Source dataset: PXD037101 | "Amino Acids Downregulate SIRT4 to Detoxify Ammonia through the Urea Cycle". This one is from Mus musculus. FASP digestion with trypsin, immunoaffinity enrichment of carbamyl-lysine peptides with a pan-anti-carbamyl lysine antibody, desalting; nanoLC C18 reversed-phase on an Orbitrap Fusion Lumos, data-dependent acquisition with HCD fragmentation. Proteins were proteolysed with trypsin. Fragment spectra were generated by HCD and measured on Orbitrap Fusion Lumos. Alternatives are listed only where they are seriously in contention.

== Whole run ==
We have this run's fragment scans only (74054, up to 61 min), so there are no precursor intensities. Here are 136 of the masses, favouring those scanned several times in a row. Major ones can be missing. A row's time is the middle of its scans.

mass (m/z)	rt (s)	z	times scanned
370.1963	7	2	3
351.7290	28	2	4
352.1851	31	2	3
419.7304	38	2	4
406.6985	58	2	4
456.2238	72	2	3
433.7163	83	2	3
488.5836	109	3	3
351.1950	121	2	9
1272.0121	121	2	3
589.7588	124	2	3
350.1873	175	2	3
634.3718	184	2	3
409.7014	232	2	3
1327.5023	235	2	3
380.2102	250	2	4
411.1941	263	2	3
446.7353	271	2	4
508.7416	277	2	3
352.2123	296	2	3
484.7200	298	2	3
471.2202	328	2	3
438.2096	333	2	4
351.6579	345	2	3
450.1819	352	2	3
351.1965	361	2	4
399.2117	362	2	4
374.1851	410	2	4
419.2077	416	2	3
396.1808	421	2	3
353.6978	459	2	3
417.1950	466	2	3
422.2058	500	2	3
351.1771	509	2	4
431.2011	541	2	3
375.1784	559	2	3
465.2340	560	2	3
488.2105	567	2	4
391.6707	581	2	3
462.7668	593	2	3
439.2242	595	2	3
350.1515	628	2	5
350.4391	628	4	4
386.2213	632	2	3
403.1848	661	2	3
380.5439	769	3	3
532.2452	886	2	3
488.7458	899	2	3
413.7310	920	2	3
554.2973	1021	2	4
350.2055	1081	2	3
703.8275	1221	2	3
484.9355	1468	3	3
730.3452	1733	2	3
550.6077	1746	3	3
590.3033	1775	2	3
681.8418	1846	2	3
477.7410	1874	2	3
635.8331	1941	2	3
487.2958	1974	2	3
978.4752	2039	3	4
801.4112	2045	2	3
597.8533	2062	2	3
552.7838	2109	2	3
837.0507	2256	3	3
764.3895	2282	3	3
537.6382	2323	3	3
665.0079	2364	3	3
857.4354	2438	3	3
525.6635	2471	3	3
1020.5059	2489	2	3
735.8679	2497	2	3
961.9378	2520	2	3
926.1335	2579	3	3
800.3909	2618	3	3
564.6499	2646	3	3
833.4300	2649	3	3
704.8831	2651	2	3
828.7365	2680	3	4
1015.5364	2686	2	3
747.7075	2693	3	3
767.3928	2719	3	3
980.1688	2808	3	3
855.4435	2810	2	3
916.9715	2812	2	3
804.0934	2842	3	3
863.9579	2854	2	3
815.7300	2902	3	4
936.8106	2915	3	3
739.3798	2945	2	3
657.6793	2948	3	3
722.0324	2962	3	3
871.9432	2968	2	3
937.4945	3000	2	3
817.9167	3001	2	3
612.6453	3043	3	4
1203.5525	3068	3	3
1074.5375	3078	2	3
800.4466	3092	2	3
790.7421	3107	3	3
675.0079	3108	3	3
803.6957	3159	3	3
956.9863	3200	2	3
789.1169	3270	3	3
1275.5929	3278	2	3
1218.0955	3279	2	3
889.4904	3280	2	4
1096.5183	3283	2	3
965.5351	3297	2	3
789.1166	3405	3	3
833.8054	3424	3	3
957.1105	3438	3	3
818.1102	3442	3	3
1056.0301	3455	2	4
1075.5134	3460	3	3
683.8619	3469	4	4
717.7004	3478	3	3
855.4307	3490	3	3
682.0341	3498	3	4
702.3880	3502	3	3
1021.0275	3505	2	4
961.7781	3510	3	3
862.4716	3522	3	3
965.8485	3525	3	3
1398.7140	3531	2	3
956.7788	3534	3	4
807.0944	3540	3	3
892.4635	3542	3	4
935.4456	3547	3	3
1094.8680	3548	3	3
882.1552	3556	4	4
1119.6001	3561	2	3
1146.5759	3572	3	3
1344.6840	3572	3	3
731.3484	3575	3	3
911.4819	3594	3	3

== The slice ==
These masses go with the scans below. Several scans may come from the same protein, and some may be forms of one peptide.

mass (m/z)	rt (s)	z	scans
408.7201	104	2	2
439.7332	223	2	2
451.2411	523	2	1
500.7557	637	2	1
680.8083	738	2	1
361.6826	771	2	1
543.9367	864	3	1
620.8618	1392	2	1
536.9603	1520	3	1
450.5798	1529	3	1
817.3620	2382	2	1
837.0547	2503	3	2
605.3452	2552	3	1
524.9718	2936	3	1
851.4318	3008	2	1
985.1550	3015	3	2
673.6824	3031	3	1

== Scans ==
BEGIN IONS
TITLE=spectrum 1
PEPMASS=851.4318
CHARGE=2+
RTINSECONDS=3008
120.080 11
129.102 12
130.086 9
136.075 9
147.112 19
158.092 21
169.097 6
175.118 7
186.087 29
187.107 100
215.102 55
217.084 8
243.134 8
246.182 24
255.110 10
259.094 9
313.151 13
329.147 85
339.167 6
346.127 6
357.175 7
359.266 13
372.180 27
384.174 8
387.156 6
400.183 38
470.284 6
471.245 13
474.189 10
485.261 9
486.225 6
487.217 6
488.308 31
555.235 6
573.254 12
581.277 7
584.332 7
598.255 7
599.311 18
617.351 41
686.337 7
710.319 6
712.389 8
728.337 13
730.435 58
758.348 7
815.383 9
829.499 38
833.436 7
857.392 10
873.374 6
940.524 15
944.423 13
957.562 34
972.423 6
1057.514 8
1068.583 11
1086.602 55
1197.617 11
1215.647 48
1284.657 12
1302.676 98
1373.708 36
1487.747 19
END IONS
Best candidate: DVNASEEQVLEEIVK (almost certain)
Matched peaks:
- y1, 147.112
- y2, 246.182
- y3, 359.266
- y4, 488.308
- y5, 617.351
- y6, 730.435
- y7, 829.499
- y8, 957.562
- y9, 1086.602
- y10, 1215.647
- y11, 1302.676
- y12, 1373.708
- y13, 1487.747
- b2, 215.102
- b3, 329.147
- b4, 400.183
- b5, 487.217
- b9, 972.423
- y1-H2O, 129.102
- y1-NH3, 130.086
- y8-NH3, 940.524
- y8-H2O++, 470.284
- y9-H2O, 1068.583
- y11-H2O, 1284.657
- b6-H2O, 598.255
- a2, 187.107
- int(NA-CO), 158.092
- int(NA), 186.087
- int(SE), 217.084
- int(LE), 243.134
- int(EE), 259.094
- int(EQV-H2O), 339.167
- int(SEE), 346.127
- int(EQV), 357.175
- int(VLEE), 471.245
- int(LEEI), 485.261

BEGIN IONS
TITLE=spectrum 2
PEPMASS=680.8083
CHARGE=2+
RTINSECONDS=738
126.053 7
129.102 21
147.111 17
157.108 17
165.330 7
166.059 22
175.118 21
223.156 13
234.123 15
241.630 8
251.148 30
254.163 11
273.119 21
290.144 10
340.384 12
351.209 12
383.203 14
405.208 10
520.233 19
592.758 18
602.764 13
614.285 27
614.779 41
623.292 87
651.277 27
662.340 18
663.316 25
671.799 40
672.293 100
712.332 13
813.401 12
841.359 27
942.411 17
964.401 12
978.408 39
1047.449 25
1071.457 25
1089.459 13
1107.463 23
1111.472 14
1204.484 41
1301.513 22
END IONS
Best candidate: RPEGASNETERD (almost certain)
Matched peaks:
- y2, 290.144
- y4, 520.233
- y9, 978.408
- y10, 1107.463
- y11, 1204.484
- y11++, 602.764
- b2, 254.163
- b3, 383.203
- b7, 712.332
- b8, 841.359
- b9, 942.411
- b10, 1071.457
- b11++, 614.285
- y2-NH3, 273.119
- y10-H2O, 1089.459
- parent-H2O++, 671.799
- parent-NH3++, 672.293

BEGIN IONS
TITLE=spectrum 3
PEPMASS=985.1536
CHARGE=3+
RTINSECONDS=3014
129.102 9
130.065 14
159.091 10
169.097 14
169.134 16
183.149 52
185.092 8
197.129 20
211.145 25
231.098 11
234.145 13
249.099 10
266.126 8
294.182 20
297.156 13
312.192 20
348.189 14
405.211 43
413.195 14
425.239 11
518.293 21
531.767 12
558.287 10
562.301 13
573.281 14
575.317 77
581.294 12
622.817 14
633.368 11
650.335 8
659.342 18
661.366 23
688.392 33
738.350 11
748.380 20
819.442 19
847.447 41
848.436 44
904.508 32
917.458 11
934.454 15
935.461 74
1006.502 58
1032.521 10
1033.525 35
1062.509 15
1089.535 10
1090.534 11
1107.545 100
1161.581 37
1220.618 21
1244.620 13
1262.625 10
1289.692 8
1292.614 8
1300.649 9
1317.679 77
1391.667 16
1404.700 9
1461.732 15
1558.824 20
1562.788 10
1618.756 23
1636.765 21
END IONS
Best candidate: VPVLDHWWQTETGSPITASC[+57.0215]IGLGNSK (almost certain)
Matched peaks:
- y2, 234.145
- y3, 348.189
- y4, 405.211
- y5, 518.293
- y6, 575.317
- y7, 688.392
- y8, 848.436
- y9, 935.461
- y10, 1006.502
- y11, 1107.545
- y12, 1220.618
- y13, 1317.679
- y13++, 659.342
- y14, 1404.700
- y15, 1461.732
- y16, 1562.788
- b2, 197.129
- b6, 661.366
- b7, 847.447
- b8, 1033.525
- b9, 1161.581
- b9++, 581.294
- b10, 1262.625
- b11, 1391.667
- b14, 1636.765
- y1-H2O, 129.102
- y6-NH3, 558.287
- y9-H2O, 917.458
- y11-H2O, 1089.535
- y11-NH3, 1090.534
- y13-NH3, 1300.649
- y13-H2O++, 650.335
- b10-H2O, 1244.620
- b10-H2O++, 622.817
- b12-NH3++, 738.350
- b14-H2O, 1618.756
- a2, 169.134
- a6, 633.368
- int(PI-CO), 183.149
- int(SP), 185.092
- int(PI), 211.145
- int(TE), 231.098
- int(PIT-H2O), 294.182
- int(PIT), 312.192
- int(PVLD), 425.239
- int(PVLDH), 562.301
- int(PVLDHW), 748.380
- immonium W, 159.091

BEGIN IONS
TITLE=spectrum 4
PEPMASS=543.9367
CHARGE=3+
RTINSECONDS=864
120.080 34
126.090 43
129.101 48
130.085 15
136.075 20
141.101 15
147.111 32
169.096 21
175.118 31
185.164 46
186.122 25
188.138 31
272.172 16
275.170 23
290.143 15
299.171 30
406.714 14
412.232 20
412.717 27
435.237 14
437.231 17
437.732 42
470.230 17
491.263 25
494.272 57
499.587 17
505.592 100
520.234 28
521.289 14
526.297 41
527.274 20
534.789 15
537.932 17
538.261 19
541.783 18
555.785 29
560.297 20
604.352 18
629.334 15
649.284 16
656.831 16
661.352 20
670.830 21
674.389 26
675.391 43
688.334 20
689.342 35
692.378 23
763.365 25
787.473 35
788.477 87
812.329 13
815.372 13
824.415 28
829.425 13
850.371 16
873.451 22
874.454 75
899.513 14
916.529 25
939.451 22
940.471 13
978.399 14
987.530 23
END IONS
Relative to scan 2, this peptide measures about 269.19 Da heavier. Recurring here: that scan's y2, y4 and y9.
Best candidate: LRRPEGASNETERD (highly likely)
Matched peaks:
- y2, 290.143
- y4, 520.234
- y5, 649.284
- y9, 978.399
- b9++, 491.263
- b10++, 555.785
- b12++, 670.830
- b6-NH3, 692.378
- parent-H2O+++, 537.932
- parent-NH3+++, 538.261

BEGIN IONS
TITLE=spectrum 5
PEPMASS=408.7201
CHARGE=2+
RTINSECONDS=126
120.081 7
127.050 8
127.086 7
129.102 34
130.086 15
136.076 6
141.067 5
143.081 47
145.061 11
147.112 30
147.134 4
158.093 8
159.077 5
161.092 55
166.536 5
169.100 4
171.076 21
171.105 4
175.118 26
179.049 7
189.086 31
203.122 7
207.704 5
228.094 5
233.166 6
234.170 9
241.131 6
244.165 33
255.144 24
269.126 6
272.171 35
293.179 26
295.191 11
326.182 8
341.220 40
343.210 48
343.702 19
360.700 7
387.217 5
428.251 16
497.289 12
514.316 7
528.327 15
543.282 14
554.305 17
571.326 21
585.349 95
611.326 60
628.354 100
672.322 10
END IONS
Best candidate: STGGK[+43.0058]APR (highly likely)
Matched peaks:
- y1, 175.118
- y2, 272.171
- y3, 343.210
- y4, 514.316
- y5, 571.326
- y6, 628.354
- b2, 189.086
- y1-NH3, 158.093
- y2-NH3, 255.144
- y3-NH3, 326.182
- y4-NH3, 497.289
- y5-NH3, 554.305
- y6-NH3, 611.326
- b2-H2O, 171.076
- b3-H2O, 228.094
- a2, 161.092
- int(TG-H2O), 141.067
- int(TG), 159.077

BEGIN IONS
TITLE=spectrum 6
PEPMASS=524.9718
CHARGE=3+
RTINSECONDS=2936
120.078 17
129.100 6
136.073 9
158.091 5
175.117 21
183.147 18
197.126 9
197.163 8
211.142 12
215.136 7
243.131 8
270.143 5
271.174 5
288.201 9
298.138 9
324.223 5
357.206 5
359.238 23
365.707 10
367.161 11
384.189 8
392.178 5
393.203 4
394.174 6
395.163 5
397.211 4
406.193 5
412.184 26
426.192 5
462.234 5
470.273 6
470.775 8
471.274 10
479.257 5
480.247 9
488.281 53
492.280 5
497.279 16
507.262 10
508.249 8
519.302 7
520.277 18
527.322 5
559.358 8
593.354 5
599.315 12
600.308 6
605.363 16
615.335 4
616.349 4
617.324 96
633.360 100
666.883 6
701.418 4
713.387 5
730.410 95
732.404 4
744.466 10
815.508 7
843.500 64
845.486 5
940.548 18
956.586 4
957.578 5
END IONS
Best candidate: KVEYIPLLEEALR (almost certain)
Matched peaks:
- y1, 175.117
- y2, 288.201
- y3, 359.238
- y4, 488.281
- y5, 617.324
- y8, 940.548
- y8++, 470.775
- y9++, 527.322
- b3, 357.206
- b4, 520.277
- b5, 633.360
- b6, 730.410
- b6++, 365.707
- b7, 843.500
- b8, 956.586
- y1-NH3, 158.091
- y2-NH3, 271.174
- y4-H2O, 470.273
- y5-H2O, 599.315
- y5-NH3, 600.308
- b2-NH3, 211.142
- b6-NH3, 713.387
- a4, 492.280
- a5, 605.363
- parent-NH3+++, 519.302
- int(LE-CO), 215.136
- int(LE), 243.131
- int(VEY), 392.178
- int(EYI), 406.193
- immonium Y, 136.073

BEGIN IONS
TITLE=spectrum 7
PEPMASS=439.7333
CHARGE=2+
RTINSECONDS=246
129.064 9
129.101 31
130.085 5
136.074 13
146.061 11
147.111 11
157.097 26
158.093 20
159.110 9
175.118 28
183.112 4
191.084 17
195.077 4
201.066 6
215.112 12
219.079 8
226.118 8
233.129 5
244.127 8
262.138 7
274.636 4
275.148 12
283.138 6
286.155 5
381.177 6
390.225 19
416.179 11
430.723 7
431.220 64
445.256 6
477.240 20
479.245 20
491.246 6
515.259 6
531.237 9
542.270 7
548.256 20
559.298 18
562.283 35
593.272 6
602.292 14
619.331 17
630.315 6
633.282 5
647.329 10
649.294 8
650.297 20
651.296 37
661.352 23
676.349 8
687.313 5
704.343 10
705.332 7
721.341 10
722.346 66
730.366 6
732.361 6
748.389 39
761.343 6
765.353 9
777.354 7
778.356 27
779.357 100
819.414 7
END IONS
Best candidate: RYNGGVGR (almost certain)
Matched peaks:
- y1, 175.118
- y5, 445.256
- y6, 559.298
- y7, 722.346
- b5, 548.256
- b5++, 274.636
- b6, 647.329
- b7, 704.343
- y1-NH3, 158.093
- y2-NH3, 215.112
- y6-NH3, 542.270
- y7-NH3, 705.332
- b5-NH3, 531.237
- b7-NH3, 687.313
- a6, 619.331
- a7, 676.349
- parent-H2O++, 430.723
- parent-NH3++, 431.220
- immonium Y, 136.074

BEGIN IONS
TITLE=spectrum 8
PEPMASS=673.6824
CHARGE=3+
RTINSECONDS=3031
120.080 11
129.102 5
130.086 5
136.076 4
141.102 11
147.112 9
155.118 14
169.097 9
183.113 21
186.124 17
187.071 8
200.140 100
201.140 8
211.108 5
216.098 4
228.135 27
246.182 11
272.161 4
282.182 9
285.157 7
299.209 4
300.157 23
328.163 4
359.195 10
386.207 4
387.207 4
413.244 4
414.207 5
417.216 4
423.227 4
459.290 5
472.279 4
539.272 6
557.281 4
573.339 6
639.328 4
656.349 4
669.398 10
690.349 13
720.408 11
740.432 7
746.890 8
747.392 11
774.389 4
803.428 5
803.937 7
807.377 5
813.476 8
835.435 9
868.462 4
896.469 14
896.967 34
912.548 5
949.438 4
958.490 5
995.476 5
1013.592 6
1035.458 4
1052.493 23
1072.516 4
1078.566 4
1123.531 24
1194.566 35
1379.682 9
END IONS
Best candidate: NLGEILK[+57.0215]AAGC[+57.0215]DFNNVVK (highly likely)
Matched peaks:
- y1, 147.112
- y2, 246.182
- y4, 459.290
- y5, 573.339
- y6, 720.408
- y7, 835.435
- y8, 995.476
- y9, 1052.493
- y10, 1123.531
- y11, 1194.566
- y12, 1379.682
- y12++, 690.349
- y13++, 746.890
- y14++, 803.428
- y16++, 896.469
- b2, 228.135
- b3, 285.157
- b4, 414.207
- b7++, 413.244
- y1-H2O, 129.102
- y1-NH3, 130.086
- y9-NH3, 1035.458
- b2-NH3, 211.108
- a2, 200.140
- a4, 386.207
- int(GE), 187.071
- int(LK[+57.0215]), 299.209
- int(LGE), 300.157
- int(NNV), 328.163
- immonium F, 120.080
- y13++ isotope, 747.392
- y14++ isotope, 803.937

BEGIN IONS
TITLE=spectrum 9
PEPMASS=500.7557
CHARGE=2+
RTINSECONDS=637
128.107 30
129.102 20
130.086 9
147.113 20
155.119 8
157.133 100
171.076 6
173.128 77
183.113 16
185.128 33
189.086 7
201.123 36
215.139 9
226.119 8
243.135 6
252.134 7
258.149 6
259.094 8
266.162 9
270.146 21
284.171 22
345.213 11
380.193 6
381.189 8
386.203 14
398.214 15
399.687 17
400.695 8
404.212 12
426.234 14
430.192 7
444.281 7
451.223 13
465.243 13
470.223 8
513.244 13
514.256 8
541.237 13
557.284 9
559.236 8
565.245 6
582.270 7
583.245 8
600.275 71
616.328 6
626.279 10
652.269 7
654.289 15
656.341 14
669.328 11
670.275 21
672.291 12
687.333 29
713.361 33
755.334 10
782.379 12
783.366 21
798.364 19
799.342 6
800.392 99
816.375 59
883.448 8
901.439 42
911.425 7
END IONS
Best candidate: VTSLSDNHK (almost certain)
Matched peaks:
- y1, 147.113
- y2, 284.171
- y3, 398.214
- y4, 513.244
- y5, 600.275
- y6, 713.361
- y7, 800.392
- y7++, 400.695
- y8, 901.439
- y8++, 451.223
- b2, 201.123
- y1-H2O, 129.102
- y1-NH3, 130.086
- y2-H2O, 266.162
- y3-NH3, 381.189
- y5-H2O, 582.270
- y5-NH3, 583.245
- y7-H2O, 782.379
- y7-NH3, 783.366
- b2-H2O, 183.113
- b3-H2O, 270.146
- a2, 173.128
- int(TS-H2O), 171.076
- int(TS), 189.086
- int(LSDN), 430.192

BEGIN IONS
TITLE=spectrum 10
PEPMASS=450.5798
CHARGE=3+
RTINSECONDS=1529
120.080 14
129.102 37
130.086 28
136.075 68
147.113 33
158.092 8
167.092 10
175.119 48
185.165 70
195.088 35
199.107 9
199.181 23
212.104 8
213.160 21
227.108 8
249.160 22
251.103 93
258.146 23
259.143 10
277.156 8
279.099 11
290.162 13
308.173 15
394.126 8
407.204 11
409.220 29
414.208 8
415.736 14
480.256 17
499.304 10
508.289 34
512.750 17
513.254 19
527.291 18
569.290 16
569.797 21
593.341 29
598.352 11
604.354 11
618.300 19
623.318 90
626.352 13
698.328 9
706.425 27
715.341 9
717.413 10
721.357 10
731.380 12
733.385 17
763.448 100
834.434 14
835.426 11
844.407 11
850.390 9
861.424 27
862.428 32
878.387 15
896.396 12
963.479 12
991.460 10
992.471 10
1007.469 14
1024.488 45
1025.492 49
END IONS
Best candidate: VLIYSRPNMEK (almost certain)
Matched peaks:
- y1, 147.113
- y3, 407.204
- y5, 618.300
- y7, 861.424
- y8, 1024.488
- y8++, 512.750
- y9++, 569.290
- b2, 213.160
- y1-H2O, 129.102
- y1-NH3, 130.086
- y2-H2O, 258.146
- y7-NH3, 844.407
- y8-NH3, 1007.469
- a2, 185.165
- immonium Y, 136.075
- y8++ isotope, 513.254
- y9++ isotope, 569.797
- y8 isotope, 1025.492
Looks chimeric with: HGIIGFTR/2 at m/z 450.76, with y1 175.119, b2 195.088, b3 308.173, y4 480.256, y5 593.341, y6 706.425, y7 763.448

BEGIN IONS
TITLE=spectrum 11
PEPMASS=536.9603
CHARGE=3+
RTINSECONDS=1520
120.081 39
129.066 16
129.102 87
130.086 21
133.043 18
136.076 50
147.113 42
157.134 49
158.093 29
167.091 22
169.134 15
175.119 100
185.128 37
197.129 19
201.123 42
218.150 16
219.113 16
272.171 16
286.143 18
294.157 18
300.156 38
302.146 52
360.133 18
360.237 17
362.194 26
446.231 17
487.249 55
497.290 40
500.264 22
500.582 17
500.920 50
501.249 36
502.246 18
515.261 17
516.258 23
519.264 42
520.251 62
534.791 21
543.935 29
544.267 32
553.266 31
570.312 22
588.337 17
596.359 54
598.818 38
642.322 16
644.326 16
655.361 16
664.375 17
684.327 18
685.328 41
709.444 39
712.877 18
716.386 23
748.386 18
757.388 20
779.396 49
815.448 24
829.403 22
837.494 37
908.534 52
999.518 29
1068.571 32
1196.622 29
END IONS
Best candidate: LADIGAC[+57.0215]AQIVHK[+57.0215]R (highly likely)
Matched peaks:
- y1, 175.119
- y2, 360.237
- y3, 497.290
- y4, 596.359
- y5, 709.444
- y6, 837.494
- y7, 908.534
- y8, 1068.571
- y8++, 534.791
- y9++, 570.312
- y10, 1196.622
- y10++, 598.818
- y11++, 655.361
- y12++, 712.877
- y13++, 748.386
- b2, 185.128
- b3, 300.156
- y1-NH3, 158.093
- a2, 157.134
- int(C[+57.0215]AQ), 360.133
- immonium C(cam), 133.043

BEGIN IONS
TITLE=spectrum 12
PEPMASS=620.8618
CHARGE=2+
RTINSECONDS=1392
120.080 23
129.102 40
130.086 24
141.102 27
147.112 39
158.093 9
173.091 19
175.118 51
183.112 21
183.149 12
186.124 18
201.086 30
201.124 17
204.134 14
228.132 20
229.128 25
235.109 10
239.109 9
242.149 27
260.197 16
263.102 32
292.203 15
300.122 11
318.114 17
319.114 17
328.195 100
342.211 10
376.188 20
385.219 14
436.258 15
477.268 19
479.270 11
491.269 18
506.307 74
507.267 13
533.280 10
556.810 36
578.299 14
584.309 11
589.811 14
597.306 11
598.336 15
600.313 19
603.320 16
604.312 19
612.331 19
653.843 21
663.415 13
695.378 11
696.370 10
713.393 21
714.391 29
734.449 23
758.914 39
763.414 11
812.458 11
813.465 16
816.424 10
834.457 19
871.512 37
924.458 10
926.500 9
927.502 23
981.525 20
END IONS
Best candidate: GALQHAK[+57.0215]AFLK (highly likely)
Matched peaks:
- y1, 147.112
- y2, 260.197
- y5, 663.415
- y6, 734.449
- y7, 871.512
- y7++, 436.258
- b3, 242.149
- b5, 507.267
- b6, 578.299
- b7, 763.414
- b8, 834.457
- b9, 981.525
- b9++, 491.269
- y1-H2O, 129.102
- y1-NH3, 130.086
- a5, 479.270
- int(AK[+57.0215]A), 328.195
- immonium F, 120.080

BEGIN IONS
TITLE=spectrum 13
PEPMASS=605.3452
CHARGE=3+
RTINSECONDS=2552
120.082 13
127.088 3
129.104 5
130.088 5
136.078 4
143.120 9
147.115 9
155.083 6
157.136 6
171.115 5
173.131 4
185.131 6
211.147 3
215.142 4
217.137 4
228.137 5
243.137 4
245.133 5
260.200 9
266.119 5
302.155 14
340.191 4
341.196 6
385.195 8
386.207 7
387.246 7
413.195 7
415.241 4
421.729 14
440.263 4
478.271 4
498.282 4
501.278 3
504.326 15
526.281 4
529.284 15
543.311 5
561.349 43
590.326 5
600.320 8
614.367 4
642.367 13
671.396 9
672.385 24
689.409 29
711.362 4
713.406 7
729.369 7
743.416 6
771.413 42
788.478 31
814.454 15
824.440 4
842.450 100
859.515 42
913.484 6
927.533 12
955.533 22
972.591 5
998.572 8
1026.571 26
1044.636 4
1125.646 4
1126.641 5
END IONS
Best candidate: GSRVEIEAIAVQGPFIK (almost certain)
Matched peaks:
- y1, 147.115
- y2, 260.200
- y4, 504.326
- y5, 561.349
- y6, 689.409
- y7, 788.478
- y8, 859.515
- y9, 972.591
- b5, 529.284
- b6, 642.367
- b7, 771.413
- b7++, 386.207
- b8, 842.450
- b8++, 421.729
- b9, 955.533
- b9++, 478.271
- b10, 1026.571
- b11, 1125.646
- y1-H2O, 129.104
- y1-NH3, 130.088
- y6-NH3, 672.385
- b8-H2O, 824.440
- a6, 614.367
- a7, 743.416
- a8, 814.454
- a9, 927.533
- a10, 998.572
- int(GP-CO), 127.088
- int(AV-CO), 143.120
- int(GP), 155.083
- int(AI-CO), 157.136
- int(AV), 171.115
- int(AI), 185.131
- int(EI-CO), 215.142
- int(PF-CO), 217.137
- int(VQ), 228.137
- int(EI), 243.137
- int(PF), 245.133
- int(GPF), 302.155
- int(GPFI), 415.241
- immonium F, 120.082
- b11 isotope, 1126.641

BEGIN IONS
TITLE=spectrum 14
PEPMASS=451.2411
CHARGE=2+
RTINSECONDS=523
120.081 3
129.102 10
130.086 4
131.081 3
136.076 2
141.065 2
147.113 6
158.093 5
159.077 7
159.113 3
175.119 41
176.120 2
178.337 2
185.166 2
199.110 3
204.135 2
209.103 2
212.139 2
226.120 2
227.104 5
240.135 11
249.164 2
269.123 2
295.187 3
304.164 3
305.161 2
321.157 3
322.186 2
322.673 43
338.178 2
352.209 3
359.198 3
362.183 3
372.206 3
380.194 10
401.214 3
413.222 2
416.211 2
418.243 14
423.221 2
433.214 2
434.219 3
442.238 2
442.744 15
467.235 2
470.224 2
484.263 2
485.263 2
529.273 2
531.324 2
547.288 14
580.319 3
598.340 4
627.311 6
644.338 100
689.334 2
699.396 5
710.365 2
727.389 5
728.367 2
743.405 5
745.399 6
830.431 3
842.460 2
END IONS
Best candidate: ASVPEKDR (almost certain)
Matched peaks:
- y1, 175.119
- y3, 418.243
- y4, 547.288
- y5, 644.338
- y5++, 322.673
- y6, 743.405
- y6++, 372.206
- y7, 830.431
- b2, 159.077
- y1-NH3, 158.093
- y3-NH3, 401.214
- y4-H2O, 529.273
- y5-NH3, 627.311
- b2-H2O, 141.065
- b3-H2O, 240.135
- a2, 131.081
- parent-H2O++, 442.238
- int(PE-CO), 199.110
- int(PE), 227.104
- int(PEKD), 470.224
- y1 isotope, 176.120

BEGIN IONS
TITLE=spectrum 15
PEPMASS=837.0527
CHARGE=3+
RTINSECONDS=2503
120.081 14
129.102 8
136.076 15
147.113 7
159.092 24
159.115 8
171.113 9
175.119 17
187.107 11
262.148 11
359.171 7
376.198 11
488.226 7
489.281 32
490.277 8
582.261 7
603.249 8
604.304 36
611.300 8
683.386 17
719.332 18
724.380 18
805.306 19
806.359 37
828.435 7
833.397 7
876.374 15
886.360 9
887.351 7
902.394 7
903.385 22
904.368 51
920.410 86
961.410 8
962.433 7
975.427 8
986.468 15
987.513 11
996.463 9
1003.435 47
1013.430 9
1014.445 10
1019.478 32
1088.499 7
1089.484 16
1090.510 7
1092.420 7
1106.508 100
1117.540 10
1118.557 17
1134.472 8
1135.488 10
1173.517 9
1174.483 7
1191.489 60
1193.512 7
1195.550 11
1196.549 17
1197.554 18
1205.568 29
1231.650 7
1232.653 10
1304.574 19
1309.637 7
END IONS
Best candidate: YMNGHSDVVMGLVSVNSDDLNSR (almost certain)
Matched peaks:
- y1, 175.119
- y2, 262.148
- y3, 376.198
- y4, 489.281
- y5, 604.304
- y6, 719.332
- y7, 806.359
- y8, 920.410
- y9, 1019.478
- y10, 1106.508
- y11, 1205.568
- b7, 805.306
- b8, 904.368
- b9, 1003.435
- b10, 1134.472
- b11, 1191.489
- b12, 1304.574
- y3-NH3, 359.171
- y8-H2O, 902.394
- y8-NH3, 903.385
- y10-H2O, 1088.499
- y10-NH3, 1089.484
- b8-H2O, 886.360
- b8-NH3, 887.351
- b11-NH3, 1174.483
- a8, 876.374
- int(VS-CO), 159.115
- int(GL), 171.113
- int(VS), 187.107
- immonium Y, 136.076

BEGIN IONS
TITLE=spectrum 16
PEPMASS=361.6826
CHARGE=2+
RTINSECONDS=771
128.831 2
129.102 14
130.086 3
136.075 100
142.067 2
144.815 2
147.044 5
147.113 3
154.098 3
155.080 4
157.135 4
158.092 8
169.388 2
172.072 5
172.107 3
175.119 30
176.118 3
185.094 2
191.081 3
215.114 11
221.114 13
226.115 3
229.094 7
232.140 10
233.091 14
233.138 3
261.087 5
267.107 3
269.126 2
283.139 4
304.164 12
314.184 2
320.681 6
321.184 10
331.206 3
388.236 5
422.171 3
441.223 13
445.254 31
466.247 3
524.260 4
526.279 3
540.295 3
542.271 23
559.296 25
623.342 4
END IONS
Against scan 7, the neutral mass is about 156.10 Da lighter. The peaks in common include scan 7's y1, y5 and y6.
Best candidate: YNGGVGR (almost certain)
Matched peaks:
- y1, 175.119
- y2, 232.140
- y3, 331.206
- y4, 388.236
- y5, 445.254
- y6, 559.296
- y1-NH3, 158.092
- y2-NH3, 215.114
- y3-NH3, 314.184
- y6-NH3, 542.271
- b2-NH3, 261.087
- int(NG), 172.072
- int(NGG), 229.094
- immonium Y, 136.075

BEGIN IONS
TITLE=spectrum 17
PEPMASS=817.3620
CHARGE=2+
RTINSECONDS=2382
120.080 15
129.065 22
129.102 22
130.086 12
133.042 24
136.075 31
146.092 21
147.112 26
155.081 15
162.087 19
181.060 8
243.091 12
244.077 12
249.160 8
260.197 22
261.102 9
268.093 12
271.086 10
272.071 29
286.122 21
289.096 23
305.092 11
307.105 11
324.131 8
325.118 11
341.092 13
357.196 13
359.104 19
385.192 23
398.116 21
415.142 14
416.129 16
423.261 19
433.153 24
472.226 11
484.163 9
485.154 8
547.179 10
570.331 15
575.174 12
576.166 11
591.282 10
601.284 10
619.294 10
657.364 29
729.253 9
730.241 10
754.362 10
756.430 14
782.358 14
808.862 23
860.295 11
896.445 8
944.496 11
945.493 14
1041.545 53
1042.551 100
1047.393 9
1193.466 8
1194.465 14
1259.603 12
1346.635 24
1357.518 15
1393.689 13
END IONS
Best candidate: QC[+57.0215]SGC[+57.0215]PGMVSFYIK (almost certain)
Matched peaks:
- y1, 147.112
- y2, 260.197
- y3, 423.261
- y4, 570.331
- y5, 657.364
- y6, 756.430
- y8, 944.496
- y9, 1041.545
- y10++, 601.284
- b2, 289.096
- b4, 433.153
- y1-H2O, 129.102
- y1-NH3, 130.086
- b2-H2O, 271.086
- b2-NH3, 272.071
- b3-NH3, 359.104
- b4-H2O, 415.142
- b4-NH3, 416.129
- b5-H2O, 575.174
- b7-H2O, 729.253
- b7-NH3, 730.241
- b8-H2O, 860.295
- b11-H2O, 1193.466
- b12-NH3, 1357.518
- a2, 261.102
- parent-NH3++, 808.862
- int(PG), 155.081
- int(PGM), 286.122
- int(C[+57.0215]SG), 305.092
- int(PGMV), 385.192
- int(PGMVS), 472.226
- int(PGMVSF), 619.294
- immonium F, 120.080
- immonium C(cam), 133.042
- immonium Y, 136.075

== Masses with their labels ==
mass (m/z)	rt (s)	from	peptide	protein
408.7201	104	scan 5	STGGK[+43.0058]APR	H3c1 (or a close relative)
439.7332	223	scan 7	RYNGGVGR	Rpl17
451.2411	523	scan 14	ASVPEKDR	Cth
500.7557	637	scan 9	VTSLSDNHK	Maip1
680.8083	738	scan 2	RPEGASNETERD	Pex14
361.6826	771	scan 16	YNGGVGR	Rpl17
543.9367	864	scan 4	LRRPEGASNETERD	Pex14
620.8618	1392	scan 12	GALQHAK[+57.0215]AFLK	Cth
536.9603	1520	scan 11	LADIGAC[+57.0215]AQIVHK[+57.0215]R	Cth
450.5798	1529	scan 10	VLIYSRPNMEK	Acss3
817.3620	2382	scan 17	QC[+57.0215]SGC[+57.0215]PGMVSFYIK	Cth
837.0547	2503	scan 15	YMNGHSDVVMGLVSVNSDDLNSR	Cth
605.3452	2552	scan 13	GSRVEIEAIAVQGPFIK	Rida
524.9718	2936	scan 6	KVEYIPLLEEALR	Acss3
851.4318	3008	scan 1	DVNASEEQVLEEIVK	Acss3
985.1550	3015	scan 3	VPVLDHWWQTETGSPITASC[+57.0215]IGLGNSK	Acss3
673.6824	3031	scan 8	NLGEILK[+57.0215]AAGC[+57.0215]DFNNVVK	Rida

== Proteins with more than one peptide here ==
- Scans 1, 3, 6 and 10: 4 peptides of Acyl-CoA synthetase short-chain family member 3, mitochondrial (Acss3, Q14DH7). These scans cover residues 226-238, 247-257, 437-463 and 602-616 of its 682 residues.
- Scans 2 and 4: 2 peptides of Peroxisomal membrane protein PEX14 (Pex14, Q9R0A0). These scans cover residues 363-376 of its 376 residues.
- Scans 7 and 16: 2 peptides of Large ribosomal subunit protein uL22 (Rpl17, Q9CPR4). These scans cover residues 62-69 of its 184 residues.
- Scans 8 and 13: 2 peptides of 2-iminobutanoate/2-iminopropanoate deaminase (Rida, P52760). These scans cover residues 61-78 and 118-134 of its 135 residues.
- Scans 11, 12, 14, 15 and 17: 5 peptides of Cystathionine gamma-lyase (Cth, Q8VCN5). These scans cover residues 165-178, 212-234, 305-329 and 356-363 of its 398 residues.